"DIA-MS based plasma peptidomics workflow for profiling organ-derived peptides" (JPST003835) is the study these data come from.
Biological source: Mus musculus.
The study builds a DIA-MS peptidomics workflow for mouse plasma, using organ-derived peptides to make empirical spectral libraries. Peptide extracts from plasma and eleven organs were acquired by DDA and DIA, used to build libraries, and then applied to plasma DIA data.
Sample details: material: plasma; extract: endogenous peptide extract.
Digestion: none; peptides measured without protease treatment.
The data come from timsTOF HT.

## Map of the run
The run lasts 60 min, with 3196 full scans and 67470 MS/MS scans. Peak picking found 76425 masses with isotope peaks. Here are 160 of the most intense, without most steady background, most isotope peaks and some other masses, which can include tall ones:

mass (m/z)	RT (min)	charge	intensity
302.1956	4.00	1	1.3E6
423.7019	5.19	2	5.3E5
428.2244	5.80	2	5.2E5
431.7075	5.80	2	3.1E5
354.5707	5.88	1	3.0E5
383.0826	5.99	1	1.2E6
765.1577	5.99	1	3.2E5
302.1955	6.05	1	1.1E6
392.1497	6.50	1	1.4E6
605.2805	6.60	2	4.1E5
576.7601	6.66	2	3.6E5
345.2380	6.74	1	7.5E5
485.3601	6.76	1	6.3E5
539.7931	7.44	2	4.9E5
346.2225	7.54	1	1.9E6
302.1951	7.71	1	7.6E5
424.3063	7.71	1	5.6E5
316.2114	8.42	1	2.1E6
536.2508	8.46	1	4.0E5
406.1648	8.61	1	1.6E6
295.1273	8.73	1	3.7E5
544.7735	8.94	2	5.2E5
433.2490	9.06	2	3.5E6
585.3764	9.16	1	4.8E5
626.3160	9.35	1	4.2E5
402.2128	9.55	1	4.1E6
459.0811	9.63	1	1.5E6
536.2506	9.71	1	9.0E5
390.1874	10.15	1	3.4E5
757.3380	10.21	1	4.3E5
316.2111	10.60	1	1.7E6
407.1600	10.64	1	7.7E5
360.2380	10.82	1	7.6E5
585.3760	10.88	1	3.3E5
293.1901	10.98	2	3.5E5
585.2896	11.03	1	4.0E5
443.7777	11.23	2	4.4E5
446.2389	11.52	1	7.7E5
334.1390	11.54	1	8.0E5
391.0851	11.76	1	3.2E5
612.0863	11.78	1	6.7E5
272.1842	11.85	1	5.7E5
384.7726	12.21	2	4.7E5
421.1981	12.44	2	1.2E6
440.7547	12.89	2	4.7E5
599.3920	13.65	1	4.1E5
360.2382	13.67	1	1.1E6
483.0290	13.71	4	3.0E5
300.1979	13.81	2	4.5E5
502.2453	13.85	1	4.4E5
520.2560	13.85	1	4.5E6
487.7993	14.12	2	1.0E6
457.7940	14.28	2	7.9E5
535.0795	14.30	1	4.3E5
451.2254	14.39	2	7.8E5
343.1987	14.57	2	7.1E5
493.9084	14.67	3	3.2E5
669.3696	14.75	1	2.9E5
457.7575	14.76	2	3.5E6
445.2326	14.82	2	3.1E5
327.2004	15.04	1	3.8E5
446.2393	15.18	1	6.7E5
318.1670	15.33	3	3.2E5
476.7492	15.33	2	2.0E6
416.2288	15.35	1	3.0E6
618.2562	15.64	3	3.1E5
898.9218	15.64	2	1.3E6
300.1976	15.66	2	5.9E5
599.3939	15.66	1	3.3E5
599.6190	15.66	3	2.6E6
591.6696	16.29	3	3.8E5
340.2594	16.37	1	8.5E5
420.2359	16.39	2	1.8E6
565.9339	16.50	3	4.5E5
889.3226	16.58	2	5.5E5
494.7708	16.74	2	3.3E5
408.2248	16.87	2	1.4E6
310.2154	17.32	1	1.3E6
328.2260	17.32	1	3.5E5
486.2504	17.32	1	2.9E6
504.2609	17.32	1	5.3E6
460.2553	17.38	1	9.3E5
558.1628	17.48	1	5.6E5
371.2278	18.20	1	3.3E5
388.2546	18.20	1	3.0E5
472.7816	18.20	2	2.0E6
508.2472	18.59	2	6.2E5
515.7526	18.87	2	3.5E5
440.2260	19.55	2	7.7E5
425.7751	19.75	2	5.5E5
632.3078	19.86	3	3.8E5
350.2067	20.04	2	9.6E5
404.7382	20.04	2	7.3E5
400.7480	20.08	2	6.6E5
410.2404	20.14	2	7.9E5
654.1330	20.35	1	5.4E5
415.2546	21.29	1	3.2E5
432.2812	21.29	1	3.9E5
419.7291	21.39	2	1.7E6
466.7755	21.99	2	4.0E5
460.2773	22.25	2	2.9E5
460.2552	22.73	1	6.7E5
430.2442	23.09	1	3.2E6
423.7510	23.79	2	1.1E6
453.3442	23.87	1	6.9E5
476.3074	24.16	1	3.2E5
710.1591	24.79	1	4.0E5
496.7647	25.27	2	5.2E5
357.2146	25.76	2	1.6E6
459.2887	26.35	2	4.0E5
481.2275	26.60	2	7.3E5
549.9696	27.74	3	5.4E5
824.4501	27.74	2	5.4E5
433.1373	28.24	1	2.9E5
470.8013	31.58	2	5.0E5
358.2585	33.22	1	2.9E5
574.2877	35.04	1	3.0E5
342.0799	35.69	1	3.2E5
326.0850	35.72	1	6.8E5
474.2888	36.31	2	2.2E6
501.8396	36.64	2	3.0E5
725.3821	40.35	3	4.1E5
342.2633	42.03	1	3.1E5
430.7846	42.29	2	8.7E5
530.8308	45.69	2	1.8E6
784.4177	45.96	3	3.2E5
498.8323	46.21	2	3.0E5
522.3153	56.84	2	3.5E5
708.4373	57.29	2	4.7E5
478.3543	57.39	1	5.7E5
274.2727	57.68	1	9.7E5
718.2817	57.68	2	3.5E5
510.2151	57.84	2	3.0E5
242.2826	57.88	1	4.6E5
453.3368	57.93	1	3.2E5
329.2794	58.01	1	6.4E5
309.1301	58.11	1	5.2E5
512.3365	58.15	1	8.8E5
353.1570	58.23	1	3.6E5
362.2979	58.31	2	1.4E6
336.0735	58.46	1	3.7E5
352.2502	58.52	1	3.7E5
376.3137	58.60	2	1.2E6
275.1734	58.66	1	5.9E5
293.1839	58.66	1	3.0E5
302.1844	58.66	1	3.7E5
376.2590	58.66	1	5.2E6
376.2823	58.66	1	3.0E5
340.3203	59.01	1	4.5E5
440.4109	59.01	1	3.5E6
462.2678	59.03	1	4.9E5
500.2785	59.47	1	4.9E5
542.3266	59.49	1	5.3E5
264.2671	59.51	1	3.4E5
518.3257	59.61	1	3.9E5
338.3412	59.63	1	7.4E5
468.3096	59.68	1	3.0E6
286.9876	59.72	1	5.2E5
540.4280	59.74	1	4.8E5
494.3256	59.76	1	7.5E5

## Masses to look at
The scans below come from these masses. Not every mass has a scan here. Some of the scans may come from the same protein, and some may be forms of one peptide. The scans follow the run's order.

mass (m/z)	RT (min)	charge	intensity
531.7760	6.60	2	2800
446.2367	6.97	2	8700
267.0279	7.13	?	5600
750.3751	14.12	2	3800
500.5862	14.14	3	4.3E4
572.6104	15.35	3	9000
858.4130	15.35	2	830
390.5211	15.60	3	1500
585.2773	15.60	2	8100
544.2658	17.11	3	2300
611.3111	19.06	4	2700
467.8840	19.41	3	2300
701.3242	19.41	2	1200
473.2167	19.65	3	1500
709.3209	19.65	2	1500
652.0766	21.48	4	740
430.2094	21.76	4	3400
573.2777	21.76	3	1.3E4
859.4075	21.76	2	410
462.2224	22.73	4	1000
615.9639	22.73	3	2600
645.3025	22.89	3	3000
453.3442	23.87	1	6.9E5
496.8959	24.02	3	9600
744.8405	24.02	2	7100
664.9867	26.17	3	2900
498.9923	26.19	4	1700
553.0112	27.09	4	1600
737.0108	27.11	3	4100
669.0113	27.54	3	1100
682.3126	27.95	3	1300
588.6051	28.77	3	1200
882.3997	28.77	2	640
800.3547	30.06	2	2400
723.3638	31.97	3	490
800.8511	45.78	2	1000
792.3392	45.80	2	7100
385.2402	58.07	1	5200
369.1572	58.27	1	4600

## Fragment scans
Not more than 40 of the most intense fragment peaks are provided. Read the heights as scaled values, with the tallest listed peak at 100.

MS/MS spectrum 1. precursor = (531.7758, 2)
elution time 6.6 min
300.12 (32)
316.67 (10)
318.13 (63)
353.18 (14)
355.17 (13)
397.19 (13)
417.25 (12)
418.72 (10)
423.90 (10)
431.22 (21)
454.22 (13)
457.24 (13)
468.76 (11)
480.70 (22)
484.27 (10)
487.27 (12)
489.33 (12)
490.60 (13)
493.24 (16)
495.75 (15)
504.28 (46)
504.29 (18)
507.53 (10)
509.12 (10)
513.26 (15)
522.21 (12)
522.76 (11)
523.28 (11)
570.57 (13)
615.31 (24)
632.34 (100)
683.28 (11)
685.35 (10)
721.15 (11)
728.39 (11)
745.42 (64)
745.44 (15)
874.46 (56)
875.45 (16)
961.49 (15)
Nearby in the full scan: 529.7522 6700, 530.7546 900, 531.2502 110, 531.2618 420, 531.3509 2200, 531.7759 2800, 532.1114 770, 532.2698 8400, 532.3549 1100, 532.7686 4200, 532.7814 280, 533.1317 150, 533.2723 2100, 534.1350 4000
Rank 1: TSEIQSQAKA (98%)
Source protein: Apolipoprotein A-II (Apoa2, P09813)
Peak identities: b3-H2O 300.12, y6++ 316.67, b3 318.13, y4 417.25, b4 431.22, int(IQSQ) 457.24, y5 504.28, p-H2O++ 522.76, y6-NH3 615.31, y6 632.34, y7-NH3 728.39, y7 745.42, y8 874.46, y9 961.49

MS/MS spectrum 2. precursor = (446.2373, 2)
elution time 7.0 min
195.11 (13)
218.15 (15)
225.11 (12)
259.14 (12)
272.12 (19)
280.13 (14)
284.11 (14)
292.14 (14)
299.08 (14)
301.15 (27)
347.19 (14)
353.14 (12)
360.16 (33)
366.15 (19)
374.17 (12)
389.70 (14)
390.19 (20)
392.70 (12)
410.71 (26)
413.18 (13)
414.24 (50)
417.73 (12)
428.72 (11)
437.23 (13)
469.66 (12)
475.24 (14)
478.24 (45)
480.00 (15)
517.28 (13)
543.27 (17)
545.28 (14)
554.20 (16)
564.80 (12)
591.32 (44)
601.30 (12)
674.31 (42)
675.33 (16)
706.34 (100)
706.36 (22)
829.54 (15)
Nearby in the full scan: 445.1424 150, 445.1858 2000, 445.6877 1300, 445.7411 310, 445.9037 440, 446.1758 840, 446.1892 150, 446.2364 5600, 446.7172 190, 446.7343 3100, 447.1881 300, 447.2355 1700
Rank 1: GKDLMEKA (98%)
Source protein: Apolipoprotein A-II (Apoa2, P09813)
Peak identities: y2 218.15, b3 301.15, y3 347.19, int(DLM) 360.16, int(LME) 374.17, b7-H2O++ 392.70, b4 414.24, y7++ 417.73, p-H2O++ 437.23, y4 478.24, a5 517.28, b5 545.28, y5 591.32, b6 674.31, y6 706.34

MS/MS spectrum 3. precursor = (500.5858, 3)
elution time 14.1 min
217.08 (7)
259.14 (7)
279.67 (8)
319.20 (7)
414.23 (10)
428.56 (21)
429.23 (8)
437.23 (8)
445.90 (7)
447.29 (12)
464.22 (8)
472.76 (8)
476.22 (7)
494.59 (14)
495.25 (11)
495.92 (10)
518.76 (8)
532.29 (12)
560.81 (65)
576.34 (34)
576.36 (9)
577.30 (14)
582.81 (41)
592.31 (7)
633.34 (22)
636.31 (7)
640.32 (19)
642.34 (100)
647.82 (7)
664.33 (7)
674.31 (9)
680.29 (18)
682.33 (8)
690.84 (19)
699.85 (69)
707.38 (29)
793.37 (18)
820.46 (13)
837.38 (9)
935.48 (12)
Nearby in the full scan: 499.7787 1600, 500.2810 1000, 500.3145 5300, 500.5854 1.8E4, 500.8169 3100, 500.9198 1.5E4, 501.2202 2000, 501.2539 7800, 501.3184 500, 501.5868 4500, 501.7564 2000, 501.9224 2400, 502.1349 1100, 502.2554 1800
Rank 1: TDYGKDLMEKAKT (99%)
Source protein: Apolipoprotein A-II (Apoa2, P09813)
Peak identities: b2 217.08, y5-H2O++ 279.67, y3 319.20, y11+++ 428.56, y4 447.29, int(DYGK) 464.22, p-H2O+++ 494.59, y9++ 532.29, y10++ 560.81, y5 576.34, y11-H2O++ 633.34, y11++ 642.34, b6 680.29, b12-NH3++ 682.33, b12++ 690.84, y12++ 699.85, y6 707.38, b7 793.37, y7 820.46, y8 935.48

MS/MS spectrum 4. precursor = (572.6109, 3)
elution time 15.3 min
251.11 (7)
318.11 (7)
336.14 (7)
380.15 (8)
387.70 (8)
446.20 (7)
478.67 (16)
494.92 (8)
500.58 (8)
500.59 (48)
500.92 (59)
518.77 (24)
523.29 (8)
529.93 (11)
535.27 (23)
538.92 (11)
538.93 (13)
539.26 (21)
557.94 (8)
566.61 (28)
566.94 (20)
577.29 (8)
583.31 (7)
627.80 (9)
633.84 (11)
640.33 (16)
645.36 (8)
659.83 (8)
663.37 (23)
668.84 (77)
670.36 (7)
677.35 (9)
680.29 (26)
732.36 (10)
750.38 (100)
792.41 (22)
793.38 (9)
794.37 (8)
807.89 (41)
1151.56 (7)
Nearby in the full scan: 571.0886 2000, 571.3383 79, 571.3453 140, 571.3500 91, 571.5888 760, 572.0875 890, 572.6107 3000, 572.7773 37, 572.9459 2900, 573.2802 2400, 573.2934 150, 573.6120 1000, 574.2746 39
Compared with scan 3, this peptide measures about 216.08 Da heavier. The peaks in common include scan 3's b6 and b7. Moved by the same mass, divided by the ion's charge: scan 3's y3 to 535.27 (y5 here), y4 to 663.37 (y6 here), y5 to 792.41 (y7 here), y8 to 1151.56 (y10 here), y9++ to 640.33 (y11++ here).
Rank 1: TDYGKDLMEKAKTSE (99%)
Source protein: Apolipoprotein A-II (Apoa2, P09813)
Peak identities: y3 336.14, b3 380.15, y7-H2O++ 387.70, y13+++ 500.59, y13+++ iso1 500.92, y9++ 518.77, y5 535.27, y14+++ 538.93, y14+++ iso1 539.26, p-H2O+++ 566.61, p-NH3+++ 566.94, y11++ 640.33, y6-H2O 645.36, y12-H2O++ 659.83, y6 663.37, y12++ 668.84, b6 680.29, b13-H2O++ 732.36, y13++ 750.38, y7 792.41, b7 793.38, y14++ 807.89, y10 1151.56

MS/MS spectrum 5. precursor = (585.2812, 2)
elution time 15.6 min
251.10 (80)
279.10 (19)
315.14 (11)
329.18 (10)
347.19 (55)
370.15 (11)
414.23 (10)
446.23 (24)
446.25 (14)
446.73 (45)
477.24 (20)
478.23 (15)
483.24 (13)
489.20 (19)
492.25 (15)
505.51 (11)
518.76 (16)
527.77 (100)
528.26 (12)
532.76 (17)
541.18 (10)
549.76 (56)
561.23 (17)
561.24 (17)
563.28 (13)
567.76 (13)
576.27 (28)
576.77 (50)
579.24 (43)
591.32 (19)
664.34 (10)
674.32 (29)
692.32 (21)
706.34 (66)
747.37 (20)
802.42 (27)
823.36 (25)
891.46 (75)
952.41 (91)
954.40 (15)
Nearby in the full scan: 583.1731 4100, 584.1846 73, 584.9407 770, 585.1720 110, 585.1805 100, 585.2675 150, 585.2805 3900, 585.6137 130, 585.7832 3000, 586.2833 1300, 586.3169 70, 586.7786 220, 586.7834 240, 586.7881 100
Against scan 2, the neutral mass is about 278.09 Da heavier. Shared peaks include scan 2's y3, y4, y5 and y6. Moved by the same mass: that scan's b3 to 579.24 (b5 here), b4 to 692.32 (b6 here), b5 to 823.36 (b7 here), b6 to 952.41 (b8 here).
Rank 1: DYGKDLMEKA (99%)
Source protein: Apolipoprotein A-II (Apoa2, P09813)
Peak identities: a2 251.10, b2 279.10, y3-H2O 329.18, y3 347.19, int(GKDL) 414.23, y8++ 446.23, y4 478.23, int(DLME) 489.20, y9-H2O++ 518.76, y9++ 527.77, b5-H2O 561.23, p-H2O++ 576.27, p-NH3++ 576.77, b5 579.24, y5 591.32, b6-H2O 674.32, b6 692.32, y6 706.34, b7 823.36, y8 891.46, b8 952.41

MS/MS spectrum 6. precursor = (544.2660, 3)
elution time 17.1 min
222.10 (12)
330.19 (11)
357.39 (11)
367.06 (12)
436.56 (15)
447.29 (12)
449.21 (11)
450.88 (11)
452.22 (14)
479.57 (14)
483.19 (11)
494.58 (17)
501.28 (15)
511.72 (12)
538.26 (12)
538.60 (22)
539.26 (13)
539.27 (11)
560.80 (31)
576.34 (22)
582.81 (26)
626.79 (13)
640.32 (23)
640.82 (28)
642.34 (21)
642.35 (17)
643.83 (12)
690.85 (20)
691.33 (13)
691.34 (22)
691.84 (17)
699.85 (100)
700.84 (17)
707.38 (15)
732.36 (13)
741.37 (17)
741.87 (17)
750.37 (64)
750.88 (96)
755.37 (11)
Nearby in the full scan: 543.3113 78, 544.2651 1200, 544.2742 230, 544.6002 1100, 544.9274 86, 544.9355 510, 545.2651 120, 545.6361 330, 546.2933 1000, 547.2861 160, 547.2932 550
Against scan 3, the neutral mass is about 131.04 Da heavier. Recurring here: that scan's y4, y5, y6, y10++, y11++ and y12++.
Rank 1: MTDYGKDLMEKAKT (99%)
Source protein: Apolipoprotein A-II (Apoa2, P09813)
Peak identities: y4 447.29, p-H2O+++ 538.26, p-NH3+++ 538.60, y10++ 560.80, y5 576.34, y11++ 642.34, y12-H2O++ 690.85, y12-NH3++ 691.33, y12-H2O++ iso1 691.34, y12-NH3++ iso1 691.84, y12++ 699.85, y6 707.38, y13-H2O++ 741.37, y13-NH3++ 741.87, y13++ 750.37, y13++ iso1 750.88

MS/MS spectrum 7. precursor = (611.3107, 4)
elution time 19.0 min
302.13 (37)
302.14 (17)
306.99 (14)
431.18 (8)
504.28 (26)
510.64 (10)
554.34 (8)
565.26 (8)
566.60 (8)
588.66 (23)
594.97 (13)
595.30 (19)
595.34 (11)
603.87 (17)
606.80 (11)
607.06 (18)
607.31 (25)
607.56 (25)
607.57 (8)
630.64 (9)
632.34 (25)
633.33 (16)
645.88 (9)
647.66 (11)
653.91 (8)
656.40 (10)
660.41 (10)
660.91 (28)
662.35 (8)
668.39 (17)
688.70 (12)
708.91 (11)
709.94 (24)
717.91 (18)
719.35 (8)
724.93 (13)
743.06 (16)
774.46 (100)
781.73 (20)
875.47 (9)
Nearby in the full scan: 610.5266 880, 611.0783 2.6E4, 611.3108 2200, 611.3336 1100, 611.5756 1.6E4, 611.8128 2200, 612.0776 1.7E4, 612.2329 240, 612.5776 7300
Rank 1: TDYGKDLMEKAKTSEIQSQAKA (60%); anything else (40%)
Source protein: Apolipoprotein A-II (Apoa2, P09813), if the peptide is right
Peak identities: y5 504.28, b5 565.26, b15+++ 566.60, p-H2O++++ 606.80, p-NH3++++ 607.06, y6 632.34

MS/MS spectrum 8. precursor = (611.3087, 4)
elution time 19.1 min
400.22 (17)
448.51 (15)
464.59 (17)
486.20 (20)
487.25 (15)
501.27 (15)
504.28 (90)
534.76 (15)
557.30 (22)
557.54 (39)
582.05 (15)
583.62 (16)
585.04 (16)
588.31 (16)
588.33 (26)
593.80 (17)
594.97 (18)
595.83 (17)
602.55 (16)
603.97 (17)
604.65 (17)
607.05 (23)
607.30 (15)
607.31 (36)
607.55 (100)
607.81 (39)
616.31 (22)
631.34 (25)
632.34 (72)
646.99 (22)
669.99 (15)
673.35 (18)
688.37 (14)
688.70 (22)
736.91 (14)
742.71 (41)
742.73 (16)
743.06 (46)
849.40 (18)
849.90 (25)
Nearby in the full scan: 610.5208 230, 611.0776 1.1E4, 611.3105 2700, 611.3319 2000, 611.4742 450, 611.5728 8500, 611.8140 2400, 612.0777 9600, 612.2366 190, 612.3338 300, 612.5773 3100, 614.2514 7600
Rank 1: TDYGKDLMEKAKTSEIQSQAKA (90%)
Source protein: Apolipoprotein A-II (Apoa2, P09813)
Peak identities: y4-NH3 400.22, y5-NH3 487.25, y5 504.28, y16+++ 588.31, y11++ 595.83, p-NH3++++ 607.05, p-NH3++++ iso1 607.30, y12++ 631.34, y6 632.34, b17+++ 646.99, y19+++ 688.37, y19+++ iso1 688.70, y20+++ 742.71, b15++ 849.40, b15++ iso1 849.90

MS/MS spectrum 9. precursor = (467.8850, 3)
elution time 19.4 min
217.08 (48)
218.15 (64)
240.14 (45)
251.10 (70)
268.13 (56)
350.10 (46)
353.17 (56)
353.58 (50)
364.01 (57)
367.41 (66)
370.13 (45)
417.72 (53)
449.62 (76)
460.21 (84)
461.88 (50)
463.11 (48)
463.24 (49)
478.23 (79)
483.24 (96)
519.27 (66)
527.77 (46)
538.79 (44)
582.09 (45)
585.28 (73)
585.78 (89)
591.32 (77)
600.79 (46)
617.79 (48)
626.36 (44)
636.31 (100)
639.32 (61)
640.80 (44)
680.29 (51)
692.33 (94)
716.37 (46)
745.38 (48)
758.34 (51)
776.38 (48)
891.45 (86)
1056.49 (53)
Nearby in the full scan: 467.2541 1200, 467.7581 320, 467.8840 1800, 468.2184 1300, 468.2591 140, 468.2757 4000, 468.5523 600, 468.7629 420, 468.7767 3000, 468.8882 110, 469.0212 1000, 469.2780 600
Against scan 6, this peptide measures about 229.14 Da lighter. Moved by the same mass, divided by the ion's charge: scan 6's y4 to 218.15 (y2 here), y6 to 478.23 (y4 here), y11++ to 527.77 (y9++ here), y12++ to 585.28 (y10++ here).
Rank 1: MTDYGKDLMEKA (99%)
Source protein: Apolipoprotein A-II (Apoa2, P09813)
Peak identities: y2 218.15, y7++ 417.72, p-H2O+++ 461.88, y4 478.23, y9++ 527.77, y10++ 585.28, y10++ iso1 585.78, y5 591.32, y8 891.45

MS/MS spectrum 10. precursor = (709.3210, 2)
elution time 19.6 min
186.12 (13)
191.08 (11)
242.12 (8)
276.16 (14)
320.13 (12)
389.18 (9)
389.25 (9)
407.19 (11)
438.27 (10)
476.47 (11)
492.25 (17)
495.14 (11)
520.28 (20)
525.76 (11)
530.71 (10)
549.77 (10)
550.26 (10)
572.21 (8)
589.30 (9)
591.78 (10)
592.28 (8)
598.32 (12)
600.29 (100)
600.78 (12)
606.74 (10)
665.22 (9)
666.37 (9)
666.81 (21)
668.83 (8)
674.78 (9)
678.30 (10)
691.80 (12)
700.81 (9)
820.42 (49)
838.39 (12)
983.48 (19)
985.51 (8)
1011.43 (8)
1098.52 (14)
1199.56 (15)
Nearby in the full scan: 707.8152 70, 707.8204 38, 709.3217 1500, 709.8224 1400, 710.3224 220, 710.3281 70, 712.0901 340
Rank 1: SMTDYGKDLMEK (99%)
Source protein: Apolipoprotein A-II (Apoa2, P09813)
Peak identities: int(GK) 186.12, y2 276.16, b3 320.13, y3-H2O 389.18, y3 407.19, y8++ 492.25, y4 520.28, y9++ 549.77, y10++ 600.29, p-NH3++ 700.81, y7 820.42, y8 983.48, b9 1011.43, y9 1098.52, y10 1199.56

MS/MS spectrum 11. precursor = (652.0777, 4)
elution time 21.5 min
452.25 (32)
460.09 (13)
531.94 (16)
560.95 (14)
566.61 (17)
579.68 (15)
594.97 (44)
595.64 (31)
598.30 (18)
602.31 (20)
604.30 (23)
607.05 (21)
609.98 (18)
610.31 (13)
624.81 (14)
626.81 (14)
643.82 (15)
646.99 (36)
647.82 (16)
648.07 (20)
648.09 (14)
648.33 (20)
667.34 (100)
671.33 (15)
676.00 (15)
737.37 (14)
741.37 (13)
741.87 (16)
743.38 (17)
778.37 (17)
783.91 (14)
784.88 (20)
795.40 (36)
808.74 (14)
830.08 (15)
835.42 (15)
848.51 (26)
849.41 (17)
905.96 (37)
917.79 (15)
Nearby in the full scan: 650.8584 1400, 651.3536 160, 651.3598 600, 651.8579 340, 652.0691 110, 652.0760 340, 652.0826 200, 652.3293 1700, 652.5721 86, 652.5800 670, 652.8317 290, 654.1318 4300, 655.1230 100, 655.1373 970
Compared with scan 8, this peptide measures about 163.08 Da heavier. The peaks in common include scan 8's b15++ and b17+++. Shifted by that mass: scan 8's y5 to 667.34 (y6 here), y6 to 795.40 (y7 here).
Rank 1: TDYGKDLMEKAKTSEIQSQAKAY (90%)
Source protein: Apolipoprotein A-II (Apoa2, P09813)
Peak identities: y4 452.25, b15+++ 566.61, b16+++ 604.30, b11++ 626.81, b17+++ 646.99, p-NH3++++ 647.82, p-NH3++++ iso1 648.07, y6 667.34, b18+++ 676.00, b13++ 741.37, b13++ iso1 741.87, y7-NH3 778.37, b14++ 784.88, y7 795.40, b22+++ 808.74, y22+++ 835.42, b15++ 849.41, b16++ 905.96

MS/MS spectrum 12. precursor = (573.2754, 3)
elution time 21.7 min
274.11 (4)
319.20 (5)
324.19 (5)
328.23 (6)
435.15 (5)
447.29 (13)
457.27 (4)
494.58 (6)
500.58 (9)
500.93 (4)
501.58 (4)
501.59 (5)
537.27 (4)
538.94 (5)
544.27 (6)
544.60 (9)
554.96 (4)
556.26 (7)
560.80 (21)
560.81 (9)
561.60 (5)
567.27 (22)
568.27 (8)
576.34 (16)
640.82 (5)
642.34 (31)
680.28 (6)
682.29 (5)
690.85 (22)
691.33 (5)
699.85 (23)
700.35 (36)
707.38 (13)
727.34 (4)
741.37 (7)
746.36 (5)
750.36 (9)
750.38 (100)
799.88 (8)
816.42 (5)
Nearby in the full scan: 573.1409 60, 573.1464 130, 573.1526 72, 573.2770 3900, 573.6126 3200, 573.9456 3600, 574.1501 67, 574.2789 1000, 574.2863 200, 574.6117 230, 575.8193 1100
Compared with scan 6, the neutral mass is about 87.03 Da heavier. The peaks in common include that scan's y4, y5, y6, y10++, y11++, y12++ and y13++.
Rank 1: SMTDYGKDLMEKAKT (99%)
Source protein: Apolipoprotein A-II (Apoa2, P09813)
Peak identities: y3 319.20, int(KAK) 328.23, b4 435.15, y4 447.29, y13+++ 500.58, y14+++ 544.27, y14+++ iso1 544.60, y10++ 560.80, p-H2O+++ 567.27, y5 576.34, y11++ 642.34, y12-H2O++ 690.85, y12-NH3++ 691.33, y12++ 699.85, y12++ iso1 700.35, y6 707.38, y13-H2O++ 741.37, y13++ 750.38, b14++ 799.88

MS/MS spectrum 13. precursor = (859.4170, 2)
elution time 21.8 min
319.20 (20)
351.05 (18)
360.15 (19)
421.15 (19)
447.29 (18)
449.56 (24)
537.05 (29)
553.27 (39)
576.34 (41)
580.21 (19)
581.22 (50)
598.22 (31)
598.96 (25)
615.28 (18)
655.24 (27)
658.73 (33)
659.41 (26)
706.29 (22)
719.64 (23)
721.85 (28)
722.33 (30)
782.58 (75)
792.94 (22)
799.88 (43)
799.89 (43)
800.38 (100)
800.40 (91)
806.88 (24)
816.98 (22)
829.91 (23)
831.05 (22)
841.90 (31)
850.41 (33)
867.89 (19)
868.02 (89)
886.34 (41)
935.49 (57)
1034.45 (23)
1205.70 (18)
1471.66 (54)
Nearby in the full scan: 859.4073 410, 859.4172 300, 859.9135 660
Same neutral mass as scan 12, at another charge and at about the same time. Recurring here: scan 12's b14++, y3, y4 and y5.
Rank 1: SMTDYGKDLMEKAKT (99%)
Source protein: Apolipoprotein A-II (Apoa2, P09813)
Peak identities: y3 319.20, y4 447.29, y5 576.34, b5-H2O 580.21, b5 598.22, b6 655.24, b14++ 799.88, y14-H2O++ 806.88, p-H2O++ 850.41, y8 935.49

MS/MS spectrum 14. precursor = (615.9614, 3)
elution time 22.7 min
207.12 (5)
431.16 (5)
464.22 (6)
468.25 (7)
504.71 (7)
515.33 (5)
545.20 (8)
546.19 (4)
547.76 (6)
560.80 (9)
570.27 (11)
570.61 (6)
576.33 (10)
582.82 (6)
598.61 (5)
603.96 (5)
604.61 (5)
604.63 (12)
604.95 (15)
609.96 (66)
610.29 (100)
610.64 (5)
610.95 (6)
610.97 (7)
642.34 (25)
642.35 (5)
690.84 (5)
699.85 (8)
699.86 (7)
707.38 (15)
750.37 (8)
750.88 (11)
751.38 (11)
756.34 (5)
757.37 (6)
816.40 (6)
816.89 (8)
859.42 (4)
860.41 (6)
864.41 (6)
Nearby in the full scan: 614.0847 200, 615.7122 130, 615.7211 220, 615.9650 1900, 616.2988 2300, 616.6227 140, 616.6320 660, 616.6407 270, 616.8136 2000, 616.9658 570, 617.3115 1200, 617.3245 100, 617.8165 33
Against scan 12, this peptide measures about 128.06 Da heavier. The peaks in common include that scan's y5, y6, y10++, y11++, y12++ and y13++.
Rank 1: QSMTDYGKDLMEKAKT (99%)
Source protein: Apolipoprotein A-II (Apoa2, P09813)
Peak identities: b4-NH3 431.16, int(DYGK) 464.22, y8++ 468.25, b9-H2O++ 504.71, b5-H2O 545.20, b5-NH3 546.19, y10++ 560.80, y5 576.33, p-H2O+++ 609.96, p-NH3+++ 610.29, y11++ 642.34, y12-H2O++ 690.84, y12++ 699.85, y6 707.38, y13++ 750.37, y15++ 859.42

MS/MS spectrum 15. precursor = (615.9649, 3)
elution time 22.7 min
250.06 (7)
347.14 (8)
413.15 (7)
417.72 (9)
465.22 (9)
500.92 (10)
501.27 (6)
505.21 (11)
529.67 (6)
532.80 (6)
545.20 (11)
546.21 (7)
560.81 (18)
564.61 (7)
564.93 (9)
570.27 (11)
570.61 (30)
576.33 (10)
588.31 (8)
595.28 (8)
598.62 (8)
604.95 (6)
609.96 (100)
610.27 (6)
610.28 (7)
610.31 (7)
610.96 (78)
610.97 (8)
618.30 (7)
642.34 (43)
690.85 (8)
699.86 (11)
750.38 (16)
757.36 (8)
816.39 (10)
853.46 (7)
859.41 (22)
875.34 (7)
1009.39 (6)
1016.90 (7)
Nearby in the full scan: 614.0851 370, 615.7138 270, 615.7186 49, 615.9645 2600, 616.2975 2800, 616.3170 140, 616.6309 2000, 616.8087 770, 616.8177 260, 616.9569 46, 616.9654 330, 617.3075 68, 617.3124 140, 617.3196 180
Same precursor as scan 14 and at about the same time. Shared peaks include that scan's y5, y10++, y11++, y12++, y13++ and y15++.
Rank 1: QSMTDYGKDLMEKAKT (90%)
Source protein: Apolipoprotein A-II (Apoa2, P09813)
Peak identities: b3 347.14, b9-NH3++ 505.21, b5-H2O 545.20, y10++ 560.81, y5 576.33, p-H2O+++ 609.96, p-NH3+++ 610.28, y11++ 642.34, y12-H2O++ 690.85, y12++ 699.86, y13++ 750.38, y15++ 859.41, b9-NH3 1009.39

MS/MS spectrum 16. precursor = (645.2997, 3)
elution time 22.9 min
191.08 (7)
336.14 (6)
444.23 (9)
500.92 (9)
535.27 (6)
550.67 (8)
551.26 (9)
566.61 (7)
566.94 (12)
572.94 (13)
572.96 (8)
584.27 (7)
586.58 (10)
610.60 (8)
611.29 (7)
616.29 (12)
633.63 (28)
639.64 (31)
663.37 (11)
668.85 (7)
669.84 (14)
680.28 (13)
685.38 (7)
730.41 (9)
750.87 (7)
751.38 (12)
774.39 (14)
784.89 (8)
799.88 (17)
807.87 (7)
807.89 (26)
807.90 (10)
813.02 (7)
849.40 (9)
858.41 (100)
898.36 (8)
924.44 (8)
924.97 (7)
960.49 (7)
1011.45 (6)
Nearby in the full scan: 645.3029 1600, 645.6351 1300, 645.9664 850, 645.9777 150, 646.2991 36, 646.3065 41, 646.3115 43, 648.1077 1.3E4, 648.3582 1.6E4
Against scan 12, this peptide measures about 216.07 Da heavier. The peaks in common include that scan's b14++. Shifted by that mass, divided by the ion's charge: that scan's y3 to 535.27 (y5 here), y4 to 663.37 (y6 here), y10++ to 668.85 (y12++ here), y12++ to 807.89 (y14++ here), y13++ to 858.41 (y15++ here).
Rank 1: SMTDYGKDLMEKAKTSE (99%)
Source protein: Apolipoprotein A-II (Apoa2, P09813)
Peak identities: a2 191.08, y5 535.27, y16+++ 616.29, y6 663.37, y12++ 668.85, b14++ 799.88, y14++ 807.89, y15-H2O++ 849.40, y15++ 858.41, b8 898.36, b9 1011.45

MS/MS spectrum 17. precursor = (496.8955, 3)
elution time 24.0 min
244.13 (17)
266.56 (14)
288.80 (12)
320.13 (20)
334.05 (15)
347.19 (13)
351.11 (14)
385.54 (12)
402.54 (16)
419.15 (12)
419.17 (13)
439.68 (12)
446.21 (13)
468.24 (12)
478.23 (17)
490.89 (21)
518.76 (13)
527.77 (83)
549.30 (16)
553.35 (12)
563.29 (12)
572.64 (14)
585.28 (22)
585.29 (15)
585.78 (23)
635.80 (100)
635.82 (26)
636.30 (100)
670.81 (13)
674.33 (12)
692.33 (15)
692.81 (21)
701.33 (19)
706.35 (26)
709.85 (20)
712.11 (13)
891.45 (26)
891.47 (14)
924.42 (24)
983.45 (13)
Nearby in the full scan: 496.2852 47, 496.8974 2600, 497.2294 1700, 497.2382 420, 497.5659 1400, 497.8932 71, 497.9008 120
Against scan 10, this peptide measures about 71.04 Da heavier. Shared peaks include that scan's b3. Shifted by that mass, divided by the ion's charge: scan 10's y2 to 347.19 (y3 here), y3 to 478.23 (y4 here), y7 to 891.45 (y8 here), y8++ to 527.77 (y9++ here), y9++ to 585.28 (y10++ here).
Rank 1: SMTDYGKDLMEKA (99%)
Source protein: Apolipoprotein A-II (Apoa2, P09813)
Peak identities: int(KD) 244.13, b3 320.13, y3 347.19, y4 478.23, p-H2O+++ 490.89, y9-H2O++ 518.76, y9++ 527.77, y10++ 585.28, y11++ 635.80, y11++ iso1 636.30, y12-H2O++ 692.33, y12-NH3++ 692.81, y12++ 701.33, y6 706.35, y8 891.45

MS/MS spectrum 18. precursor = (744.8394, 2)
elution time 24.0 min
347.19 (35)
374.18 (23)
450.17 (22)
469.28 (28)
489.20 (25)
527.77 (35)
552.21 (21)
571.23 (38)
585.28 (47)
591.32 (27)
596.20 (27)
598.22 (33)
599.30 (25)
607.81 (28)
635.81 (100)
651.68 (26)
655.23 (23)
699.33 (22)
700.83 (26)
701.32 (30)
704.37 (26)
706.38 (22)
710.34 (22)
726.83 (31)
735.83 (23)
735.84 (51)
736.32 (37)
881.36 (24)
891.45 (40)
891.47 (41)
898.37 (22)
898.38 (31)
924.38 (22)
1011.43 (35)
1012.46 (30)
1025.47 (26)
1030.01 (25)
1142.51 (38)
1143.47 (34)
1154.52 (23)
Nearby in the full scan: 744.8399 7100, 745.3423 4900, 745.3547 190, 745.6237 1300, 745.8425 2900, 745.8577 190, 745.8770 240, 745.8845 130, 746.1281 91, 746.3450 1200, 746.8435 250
Same neutral mass as scan 17, in a different charge state and at about the same time. The peaks in common include that scan's y3, y8, y9++, y10++, y11++ and y12++.
Rank 1: SMTDYGKDLMEKA (99%)
Source protein: Apolipoprotein A-II (Apoa2, P09813)
Peak identities: y3 347.19, int(LME) 374.18, int(DLME) 489.20, y9++ 527.77, y10++ 585.28, y5 591.32, b5 598.22, y11++ 635.81, b6 655.23, y12++ 701.32, p-H2O++ 735.83, p-NH3++ 736.32, y8 891.45, b8 898.37, b9 1011.43, b10 1142.51

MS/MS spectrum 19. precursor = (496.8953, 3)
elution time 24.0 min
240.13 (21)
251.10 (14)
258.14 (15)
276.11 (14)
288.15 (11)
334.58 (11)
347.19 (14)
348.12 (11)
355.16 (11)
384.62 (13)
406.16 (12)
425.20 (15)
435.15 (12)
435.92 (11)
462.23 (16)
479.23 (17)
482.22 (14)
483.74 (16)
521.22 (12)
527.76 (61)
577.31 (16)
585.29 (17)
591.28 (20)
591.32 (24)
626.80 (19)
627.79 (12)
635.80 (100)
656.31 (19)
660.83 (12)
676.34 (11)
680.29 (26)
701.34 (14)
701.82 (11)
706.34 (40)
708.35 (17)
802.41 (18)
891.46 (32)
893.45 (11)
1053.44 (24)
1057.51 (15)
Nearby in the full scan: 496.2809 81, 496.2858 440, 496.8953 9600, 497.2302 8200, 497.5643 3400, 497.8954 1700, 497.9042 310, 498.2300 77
The same neutral mass as scan 18, at another charge and at about the same time. The peaks in common include scan 18's y3, y5, y8, y9++ and y11++.
Rank 1: SMTDYGKDLMEKA (99%)
Source protein: Apolipoprotein A-II (Apoa2, P09813)
Peak identities: int(EK-H2O) 240.13, int(EK) 258.14, y3 347.19, int(MTD) 348.12, b4 435.15, y9++ 527.76, y5 591.32, y11-H2O++ 626.80, y11++ 635.80, y6 706.34, y8 891.46

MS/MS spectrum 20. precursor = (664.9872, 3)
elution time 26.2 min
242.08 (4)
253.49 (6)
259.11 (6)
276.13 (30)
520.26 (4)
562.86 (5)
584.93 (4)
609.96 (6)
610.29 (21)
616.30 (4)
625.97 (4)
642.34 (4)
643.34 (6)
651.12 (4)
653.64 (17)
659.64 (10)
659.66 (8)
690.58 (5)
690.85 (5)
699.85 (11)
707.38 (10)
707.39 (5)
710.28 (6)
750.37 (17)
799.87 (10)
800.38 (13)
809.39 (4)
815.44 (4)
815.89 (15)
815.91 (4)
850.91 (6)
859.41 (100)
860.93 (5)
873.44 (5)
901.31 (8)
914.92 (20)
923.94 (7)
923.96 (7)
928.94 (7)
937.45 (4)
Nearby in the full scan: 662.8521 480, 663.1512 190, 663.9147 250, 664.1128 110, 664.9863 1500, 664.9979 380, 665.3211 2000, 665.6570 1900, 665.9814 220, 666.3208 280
Relative to scan 15, this peptide measures about 147.07 Da heavier. Recurring here: scan 15's y11++, y12++, y13++ and y15++.
Rank 1: FQSMTDYGKDLMEKAKT (90%)
Source protein: Apolipoprotein A-II (Apoa2, P09813)
Peak identities: b2-NH3 259.11, b2 276.13, y11++ 642.34, y12-H2O++ 690.85, y12++ 699.85, y6 707.38, b6 710.28, y13++ 750.37, y14++ 815.89, y15-NH3++ 850.91, y15++ 859.41, y16-NH3++ 914.92, b16-NH3++ 928.94, b16++ 937.45

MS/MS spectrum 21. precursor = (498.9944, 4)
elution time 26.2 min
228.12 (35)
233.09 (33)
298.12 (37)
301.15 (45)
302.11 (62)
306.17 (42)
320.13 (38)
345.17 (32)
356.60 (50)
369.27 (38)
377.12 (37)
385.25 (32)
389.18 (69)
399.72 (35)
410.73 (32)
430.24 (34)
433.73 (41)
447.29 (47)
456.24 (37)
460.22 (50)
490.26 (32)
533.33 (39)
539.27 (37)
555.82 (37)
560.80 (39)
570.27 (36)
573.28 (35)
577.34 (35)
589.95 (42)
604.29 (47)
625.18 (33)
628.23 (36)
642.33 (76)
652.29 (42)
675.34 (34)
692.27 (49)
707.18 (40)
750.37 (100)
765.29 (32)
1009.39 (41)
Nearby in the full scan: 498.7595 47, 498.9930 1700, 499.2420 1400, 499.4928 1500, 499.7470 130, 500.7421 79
Compared with scan 15, this peptide measures about 147.08 Da heavier. Recurring here: scan 15's y10++, y11++ and y13++.
Rank 1: FQSMTDYGKDLMEKAKT (90%)
Source protein: Apolipoprotein A-II (Apoa2, P09813)
Peak identities: int(GKD) 301.15, int(MEK) 389.18, y7++ 410.73, y4 447.29, int(MEKA) 460.22, y10++ 560.80, y15+++ 573.28, y11++ 642.33, b6-H2O 692.27, y13++ 750.37

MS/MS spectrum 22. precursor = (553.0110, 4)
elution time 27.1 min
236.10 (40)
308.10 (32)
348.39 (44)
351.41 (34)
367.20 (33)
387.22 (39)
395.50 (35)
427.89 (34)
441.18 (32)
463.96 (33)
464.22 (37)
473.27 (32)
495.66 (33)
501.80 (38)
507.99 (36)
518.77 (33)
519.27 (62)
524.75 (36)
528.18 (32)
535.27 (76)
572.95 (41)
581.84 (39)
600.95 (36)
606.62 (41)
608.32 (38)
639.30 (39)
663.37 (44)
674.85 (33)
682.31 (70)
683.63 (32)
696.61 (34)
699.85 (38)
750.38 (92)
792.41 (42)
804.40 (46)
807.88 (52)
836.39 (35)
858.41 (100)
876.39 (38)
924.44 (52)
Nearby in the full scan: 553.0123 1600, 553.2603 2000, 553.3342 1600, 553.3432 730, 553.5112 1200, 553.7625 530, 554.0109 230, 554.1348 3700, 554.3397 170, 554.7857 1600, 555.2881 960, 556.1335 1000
Compared with scan 21, this peptide measures about 216.07 Da heavier. Shifted by that mass, divided by the ion's charge: that scan's y4 to 663.37 (y6 here), y7++ to 518.77 (y9++ here), y11++ to 750.38 (y13++ here), y13++ to 858.41 (y15++ here).
Rank 1: FQSMTDYGKDLMEKAKTSE (90%)
Source protein: Apolipoprotein A-II (Apoa2, P09813)
Peak identities: y9++ 518.77, y5 535.27, y6 663.37, y13++ 750.38, y7 792.41, y14++ 807.88, y15++ 858.41

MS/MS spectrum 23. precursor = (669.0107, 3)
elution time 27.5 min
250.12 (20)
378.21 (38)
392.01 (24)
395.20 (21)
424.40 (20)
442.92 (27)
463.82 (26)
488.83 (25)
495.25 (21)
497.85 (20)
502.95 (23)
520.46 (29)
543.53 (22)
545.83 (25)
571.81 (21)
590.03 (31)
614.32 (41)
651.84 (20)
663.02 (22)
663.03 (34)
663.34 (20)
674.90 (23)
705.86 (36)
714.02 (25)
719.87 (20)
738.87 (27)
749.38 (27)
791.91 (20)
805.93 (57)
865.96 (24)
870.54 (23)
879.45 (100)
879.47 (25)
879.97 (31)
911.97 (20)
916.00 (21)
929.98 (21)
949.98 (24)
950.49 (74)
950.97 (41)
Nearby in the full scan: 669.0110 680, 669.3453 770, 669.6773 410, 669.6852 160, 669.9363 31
Rank 1: ALVKRQADGPDMQSLFTQ (90%)
Source protein: Apolipoprotein A-II (Apoa2, P09813)
Peak identities: y3 395.20, p-H2O+++ 663.02, p-NH3+++ 663.34, b13++ 705.86, b14++ 749.38, b15++ 805.93, b16++ 879.45, b17++ 929.98

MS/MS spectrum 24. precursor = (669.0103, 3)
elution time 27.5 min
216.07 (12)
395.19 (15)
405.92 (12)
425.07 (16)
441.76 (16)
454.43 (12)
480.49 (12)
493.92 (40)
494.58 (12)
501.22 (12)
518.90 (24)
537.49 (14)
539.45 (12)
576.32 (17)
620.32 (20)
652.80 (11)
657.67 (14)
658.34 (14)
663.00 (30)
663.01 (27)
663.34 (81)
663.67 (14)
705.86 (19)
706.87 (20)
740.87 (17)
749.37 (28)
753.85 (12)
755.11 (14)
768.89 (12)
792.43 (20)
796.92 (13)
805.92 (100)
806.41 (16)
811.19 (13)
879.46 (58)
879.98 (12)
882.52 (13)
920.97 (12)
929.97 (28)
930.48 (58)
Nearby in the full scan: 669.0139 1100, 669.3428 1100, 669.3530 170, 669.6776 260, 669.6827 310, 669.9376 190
The same precursor as scan 23 and at about the same time. Shared peaks include scan 23's b13++, b14++, b15++, b16++, b17++ and y3.
Rank 1: ALVKRQADGPDMQSLFTQ (90%)
Source protein: Apolipoprotein A-II (Apoa2, P09813)
Peak identities: y3 395.19, b8++ 441.76, b11++ 576.32, p-H2O+++ 663.00, p-NH3+++ 663.34, b13++ 705.86, b14-NH3++ 740.87, b14++ 749.37, b15-H2O++ 796.92, b15++ 805.92, b16++ 879.46, b8 882.52, b17-H2O++ 920.97, b17++ 929.97, b17++ iso1 930.48

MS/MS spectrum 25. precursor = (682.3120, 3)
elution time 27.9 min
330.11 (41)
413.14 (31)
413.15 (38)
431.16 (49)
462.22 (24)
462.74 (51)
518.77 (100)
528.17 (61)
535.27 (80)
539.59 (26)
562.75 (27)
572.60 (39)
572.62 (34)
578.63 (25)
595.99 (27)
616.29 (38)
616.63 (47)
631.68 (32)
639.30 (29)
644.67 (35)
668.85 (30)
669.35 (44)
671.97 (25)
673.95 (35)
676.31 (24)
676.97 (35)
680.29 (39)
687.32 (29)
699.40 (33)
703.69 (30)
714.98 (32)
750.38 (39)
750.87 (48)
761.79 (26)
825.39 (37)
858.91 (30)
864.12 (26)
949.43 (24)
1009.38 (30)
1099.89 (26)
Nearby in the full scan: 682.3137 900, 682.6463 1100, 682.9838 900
Compared with scan 16, the neutral mass is about 111.04 Da heavier. Shared peaks include that scan's y5, y12++ and y16+++. Moved by the same mass: scan 16's b8 to 1009.38 (b9 here).
Rank 1: [Gln->pyro-Glu]-QSMTDYGKDLMEKAKTSE (90%)
Source protein: Apolipoprotein A-II (Apoa2, P09813)
Peak identities: b3 330.11, b4-H2O 413.15, b4 431.16, y8++ 462.22, y9++ 518.77, b5-H2O 528.17, y5 535.27, y15+++ 572.60, y16+++ 616.29, y12++ 668.85, y12++ iso1 669.35, p-H2O+++ 676.31, y13++ 750.38, b17++ 949.43, b9 1009.38

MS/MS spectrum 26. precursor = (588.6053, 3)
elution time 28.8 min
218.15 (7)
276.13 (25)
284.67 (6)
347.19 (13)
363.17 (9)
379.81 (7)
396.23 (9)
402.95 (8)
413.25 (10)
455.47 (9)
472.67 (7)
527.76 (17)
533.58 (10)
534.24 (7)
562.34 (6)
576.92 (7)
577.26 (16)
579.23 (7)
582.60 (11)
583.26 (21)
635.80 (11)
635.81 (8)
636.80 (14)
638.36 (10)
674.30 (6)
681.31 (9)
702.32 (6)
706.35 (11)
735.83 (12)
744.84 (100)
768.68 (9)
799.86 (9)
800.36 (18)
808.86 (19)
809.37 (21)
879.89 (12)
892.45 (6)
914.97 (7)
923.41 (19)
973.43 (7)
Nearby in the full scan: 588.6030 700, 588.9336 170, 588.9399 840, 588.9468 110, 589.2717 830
Relative to scan 20, this peptide measures about 229.15 Da lighter. The peaks in common include that scan's b2. Shifted by that mass, divided by the ion's charge: that scan's y11++ to 527.76 (y9++ here), y13++ to 635.81 (y11++ here), y15++ to 744.84 (y13++ here).
Rank 1: FQSMTDYGKDLMEKA (99%)
Source protein: Apolipoprotein A-II (Apoa2, P09813)
Peak identities: y2 218.15, b2 276.13, y3 347.19, b3 363.17, y9++ 527.76, p-H2O+++ 582.60, y11++ 635.81, y6 706.35, y13-H2O++ 735.83, y13++ 744.84, y14-H2O++ 799.86, y14-NH3++ 800.36, y14++ 808.86, y14++ iso1 809.37

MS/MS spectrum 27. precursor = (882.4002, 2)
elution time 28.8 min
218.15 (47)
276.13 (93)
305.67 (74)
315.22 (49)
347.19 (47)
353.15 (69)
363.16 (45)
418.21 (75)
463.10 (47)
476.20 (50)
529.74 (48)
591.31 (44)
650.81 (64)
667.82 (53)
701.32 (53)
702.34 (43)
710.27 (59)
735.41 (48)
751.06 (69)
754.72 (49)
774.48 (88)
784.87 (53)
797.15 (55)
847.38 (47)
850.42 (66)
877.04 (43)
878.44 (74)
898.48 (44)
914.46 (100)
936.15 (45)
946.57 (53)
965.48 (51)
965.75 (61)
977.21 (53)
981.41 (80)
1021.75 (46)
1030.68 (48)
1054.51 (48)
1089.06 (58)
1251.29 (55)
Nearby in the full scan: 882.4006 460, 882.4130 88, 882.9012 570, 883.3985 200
Same neutral mass as scan 26, at another charge and at about the same time. The peaks in common include scan 26's b2, y2 and y3.
Rank 1: FQSMTDYGKDLMEKA (90%)
Source protein: Apolipoprotein A-II (Apoa2, P09813)
Peak identities: y2 218.15, b2 276.13, y3 347.19, b3 363.16, b4-H2O 476.20, b9++ 529.74, y5 591.31, y12++ 701.32, b6 710.27, y9 1054.51

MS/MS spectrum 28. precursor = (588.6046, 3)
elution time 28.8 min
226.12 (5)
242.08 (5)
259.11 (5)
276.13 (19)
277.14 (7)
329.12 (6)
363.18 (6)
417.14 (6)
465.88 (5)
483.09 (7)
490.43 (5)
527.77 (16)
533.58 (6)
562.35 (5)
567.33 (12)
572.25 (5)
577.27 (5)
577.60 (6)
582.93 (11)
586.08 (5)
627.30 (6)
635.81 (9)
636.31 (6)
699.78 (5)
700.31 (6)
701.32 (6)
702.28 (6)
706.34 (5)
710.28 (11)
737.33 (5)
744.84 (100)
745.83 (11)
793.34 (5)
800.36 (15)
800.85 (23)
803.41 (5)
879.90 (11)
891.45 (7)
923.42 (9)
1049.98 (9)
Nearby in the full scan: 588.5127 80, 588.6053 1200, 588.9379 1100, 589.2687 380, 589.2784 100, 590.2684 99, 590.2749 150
The same precursor as scan 26 and at about the same time. Shared peaks include that scan's b2, y6, y9++, y11++ and y13++.
Rank 1: FQSMTDYGKDLMEKA (90%)
Source protein: Apolipoprotein A-II (Apoa2, P09813)
Peak identities: b2-NH3 259.11, b2 276.13, y9++ 527.77, p-NH3+++ 582.93, y11-NH3++ 627.30, y11++ 635.81, b12-H2O++ 700.31, y12++ 701.32, y6 706.34, b6 710.28, y13++ 744.84, y14-NH3++ 800.36, y14-NH3++ iso1 800.85, y8 891.45

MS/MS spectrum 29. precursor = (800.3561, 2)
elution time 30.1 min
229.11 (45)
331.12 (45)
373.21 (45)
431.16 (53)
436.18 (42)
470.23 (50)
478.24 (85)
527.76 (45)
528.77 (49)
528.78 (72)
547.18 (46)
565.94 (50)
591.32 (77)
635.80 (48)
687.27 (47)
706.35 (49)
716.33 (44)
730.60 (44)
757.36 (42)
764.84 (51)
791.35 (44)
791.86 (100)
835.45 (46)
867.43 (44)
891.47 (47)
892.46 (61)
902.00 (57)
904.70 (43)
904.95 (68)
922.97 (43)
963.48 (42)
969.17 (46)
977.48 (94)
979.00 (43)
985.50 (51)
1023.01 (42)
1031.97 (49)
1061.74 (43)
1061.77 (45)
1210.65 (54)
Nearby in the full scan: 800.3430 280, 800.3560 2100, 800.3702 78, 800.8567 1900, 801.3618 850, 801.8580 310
Against scan 17, the neutral mass is about 111.03 Da heavier. The peaks in common include scan 17's y4, y6, y8, y9++ and y11++. Moved by the same mass: that scan's b3 to 431.16 (b4 here).
Rank 1: [Gln->pyro-Glu]-QSMTDYGKDLMEKA (99%)
Source protein: Apolipoprotein A-II (Apoa2, P09813)
Peak identities: b4 431.16, y4 478.24, y9++ 527.76, y5 591.32, y11++ 635.80, y6 706.35, p-H2O++ 791.35, y8 891.47

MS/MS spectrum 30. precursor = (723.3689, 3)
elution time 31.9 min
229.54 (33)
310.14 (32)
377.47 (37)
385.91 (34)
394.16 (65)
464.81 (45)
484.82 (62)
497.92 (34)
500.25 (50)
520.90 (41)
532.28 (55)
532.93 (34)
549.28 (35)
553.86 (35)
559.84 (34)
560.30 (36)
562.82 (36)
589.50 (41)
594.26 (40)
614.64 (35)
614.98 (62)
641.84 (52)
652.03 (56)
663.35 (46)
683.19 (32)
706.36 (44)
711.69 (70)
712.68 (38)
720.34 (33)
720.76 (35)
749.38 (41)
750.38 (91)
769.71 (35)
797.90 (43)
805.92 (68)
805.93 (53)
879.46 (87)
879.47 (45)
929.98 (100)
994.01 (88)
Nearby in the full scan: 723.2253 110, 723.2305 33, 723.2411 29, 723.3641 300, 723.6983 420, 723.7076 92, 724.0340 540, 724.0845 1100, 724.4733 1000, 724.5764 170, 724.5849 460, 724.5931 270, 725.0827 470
Against scan 23, the neutral mass is about 163.07 Da heavier. Shared peaks include that scan's b14++, b15++, b16++ and b17++.
Rank 1: ALVKRQADGPDMQSLFTQY (90%)
Source protein: Apolipoprotein A-II (Apoa2, P09813)
Peak identities: y2 310.14, y3-NH3 394.16, b12++ 641.84, b14++ 749.38, b15++ 805.92, b16++ 879.46, b17++ 929.98, b18++ 994.01

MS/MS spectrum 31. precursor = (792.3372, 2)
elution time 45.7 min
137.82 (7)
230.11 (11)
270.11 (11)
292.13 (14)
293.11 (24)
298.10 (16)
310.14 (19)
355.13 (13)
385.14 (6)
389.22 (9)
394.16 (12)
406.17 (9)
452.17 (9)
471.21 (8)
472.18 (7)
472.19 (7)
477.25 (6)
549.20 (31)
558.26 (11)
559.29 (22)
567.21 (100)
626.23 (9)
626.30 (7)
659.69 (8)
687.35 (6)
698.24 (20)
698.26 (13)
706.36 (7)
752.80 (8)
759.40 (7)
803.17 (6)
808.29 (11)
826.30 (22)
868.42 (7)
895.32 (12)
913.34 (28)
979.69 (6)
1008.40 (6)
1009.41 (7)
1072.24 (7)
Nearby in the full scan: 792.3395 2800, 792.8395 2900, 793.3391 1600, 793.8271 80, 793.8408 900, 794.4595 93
Rank 1: [Gln->pyro-Glu]-QADGPDMQSLFTQY (99%)
Source protein: Apolipoprotein A-II (Apoa2, P09813)
Peak identities: int(TQ) 230.11, a3 270.11, y2-NH3 293.11, b3 298.10, y2 310.14, b4 355.13, y3-NH3 394.16, b5 452.17, b6-H2O 549.20, y4 558.26, b6 567.21, b7 698.24, b8-H2O 808.29, b8 826.30, y7-H2O 868.42, b9-H2O 895.32, b9 913.34, b10-H2O 1008.40, b10-NH3 1009.41

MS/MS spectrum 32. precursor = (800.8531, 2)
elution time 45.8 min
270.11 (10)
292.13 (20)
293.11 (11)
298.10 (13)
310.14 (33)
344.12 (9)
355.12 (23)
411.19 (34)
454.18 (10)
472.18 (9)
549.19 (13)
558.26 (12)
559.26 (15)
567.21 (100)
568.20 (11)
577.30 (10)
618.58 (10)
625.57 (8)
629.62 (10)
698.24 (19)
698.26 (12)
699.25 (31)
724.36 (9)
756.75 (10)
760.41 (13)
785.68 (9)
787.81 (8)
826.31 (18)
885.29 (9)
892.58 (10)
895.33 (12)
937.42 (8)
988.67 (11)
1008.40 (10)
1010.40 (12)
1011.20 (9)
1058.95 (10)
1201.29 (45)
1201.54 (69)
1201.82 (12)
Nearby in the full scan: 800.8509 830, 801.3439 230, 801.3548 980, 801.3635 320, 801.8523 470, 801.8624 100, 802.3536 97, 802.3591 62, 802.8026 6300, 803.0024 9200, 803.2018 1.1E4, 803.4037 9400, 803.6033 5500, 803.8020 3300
Rank 1: QADGPDMQSLFTQY (60%); anything else (40%)
Source protein: Apolipoprotein A-II (Apoa2, P09813), if the peptide is right
Peak identities: y2-H2O 292.13, y2-NH3 293.11, b3-NH3 298.10, y2 310.14, b4-NH3 355.12, y3 411.19, int(PDMQ) 472.18, y4 558.26, b6-NH3 567.21, b7-NH3 698.24, b8-NH3 826.31

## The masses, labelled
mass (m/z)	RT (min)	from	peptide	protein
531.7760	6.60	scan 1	TSEIQSQAKA	Apoa2
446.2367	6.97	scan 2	GKDLMEKA	Apoa2
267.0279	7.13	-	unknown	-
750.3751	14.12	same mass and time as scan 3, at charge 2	TDYGKDLMEKAKT	Apoa2
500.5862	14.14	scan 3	TDYGKDLMEKAKT	Apoa2
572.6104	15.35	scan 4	TDYGKDLMEKAKTSE	Apoa2
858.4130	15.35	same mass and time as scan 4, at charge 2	TDYGKDLMEKAKTSE	Apoa2
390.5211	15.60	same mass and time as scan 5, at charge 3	DYGKDLMEKA	Apoa2
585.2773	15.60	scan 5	DYGKDLMEKA	Apoa2
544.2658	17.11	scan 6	MTDYGKDLMEKAKT	Apoa2
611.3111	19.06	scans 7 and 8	TDYGKDLMEKAKTSEIQSQAKA	Apoa2
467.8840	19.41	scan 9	MTDYGKDLMEKA	Apoa2
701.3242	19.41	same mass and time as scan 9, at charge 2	MTDYGKDLMEKA	Apoa2
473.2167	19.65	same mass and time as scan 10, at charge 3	SMTDYGKDLMEK	Apoa2
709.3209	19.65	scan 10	SMTDYGKDLMEK	Apoa2
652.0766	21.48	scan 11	TDYGKDLMEKAKTSEIQSQAKAY	Apoa2
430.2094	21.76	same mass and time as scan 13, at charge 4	SMTDYGKDLMEKAKT	Apoa2
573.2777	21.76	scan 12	SMTDYGKDLMEKAKT	Apoa2
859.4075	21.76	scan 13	SMTDYGKDLMEKAKT	Apoa2
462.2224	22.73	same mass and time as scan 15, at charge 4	QSMTDYGKDLMEKAKT	Apoa2
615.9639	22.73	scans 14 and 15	QSMTDYGKDLMEKAKT	Apoa2
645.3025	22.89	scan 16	SMTDYGKDLMEKAKTSE	Apoa2
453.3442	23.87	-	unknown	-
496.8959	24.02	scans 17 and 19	SMTDYGKDLMEKA	Apoa2
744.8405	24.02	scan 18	SMTDYGKDLMEKA	Apoa2
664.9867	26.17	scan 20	FQSMTDYGKDLMEKAKT	Apoa2
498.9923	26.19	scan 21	FQSMTDYGKDLMEKAKT	Apoa2
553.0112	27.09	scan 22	FQSMTDYGKDLMEKAKTSE	Apoa2
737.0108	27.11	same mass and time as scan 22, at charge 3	FQSMTDYGKDLMEKAKTSE	Apoa2
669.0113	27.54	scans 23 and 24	ALVKRQADGPDMQSLFTQ	Apoa2
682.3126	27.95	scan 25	[Gln->pyro-Glu]-QSMTDYGKDLMEKAKTSE	Apoa2
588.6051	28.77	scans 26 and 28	FQSMTDYGKDLMEKA	Apoa2
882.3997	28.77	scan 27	FQSMTDYGKDLMEKA	Apoa2
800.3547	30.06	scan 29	[Gln->pyro-Glu]-QSMTDYGKDLMEKA	Apoa2
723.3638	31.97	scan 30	ALVKRQADGPDMQSLFTQY	Apoa2
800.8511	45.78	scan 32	QADGPDMQSLFTQY (uncertain)	Apoa2, if the peptide is right
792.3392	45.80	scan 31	[Gln->pyro-Glu]-QADGPDMQSLFTQY	Apoa2
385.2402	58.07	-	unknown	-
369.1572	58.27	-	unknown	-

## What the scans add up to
- Scans 1, 2, 3, 4, 5, 6, 8, 9, 10, 11, 12, 13, 14, 15, 16, 17, 18, 19, 20, 21, 22, 23, 24, 25, 26, 27, 28, 29, 30 and 31: 22 peptides of Apolipoprotein A-II (Apoa2, P09813). These scans cover residues 19-64 of its 102 residues. Scans 7 and 32 may belong here too.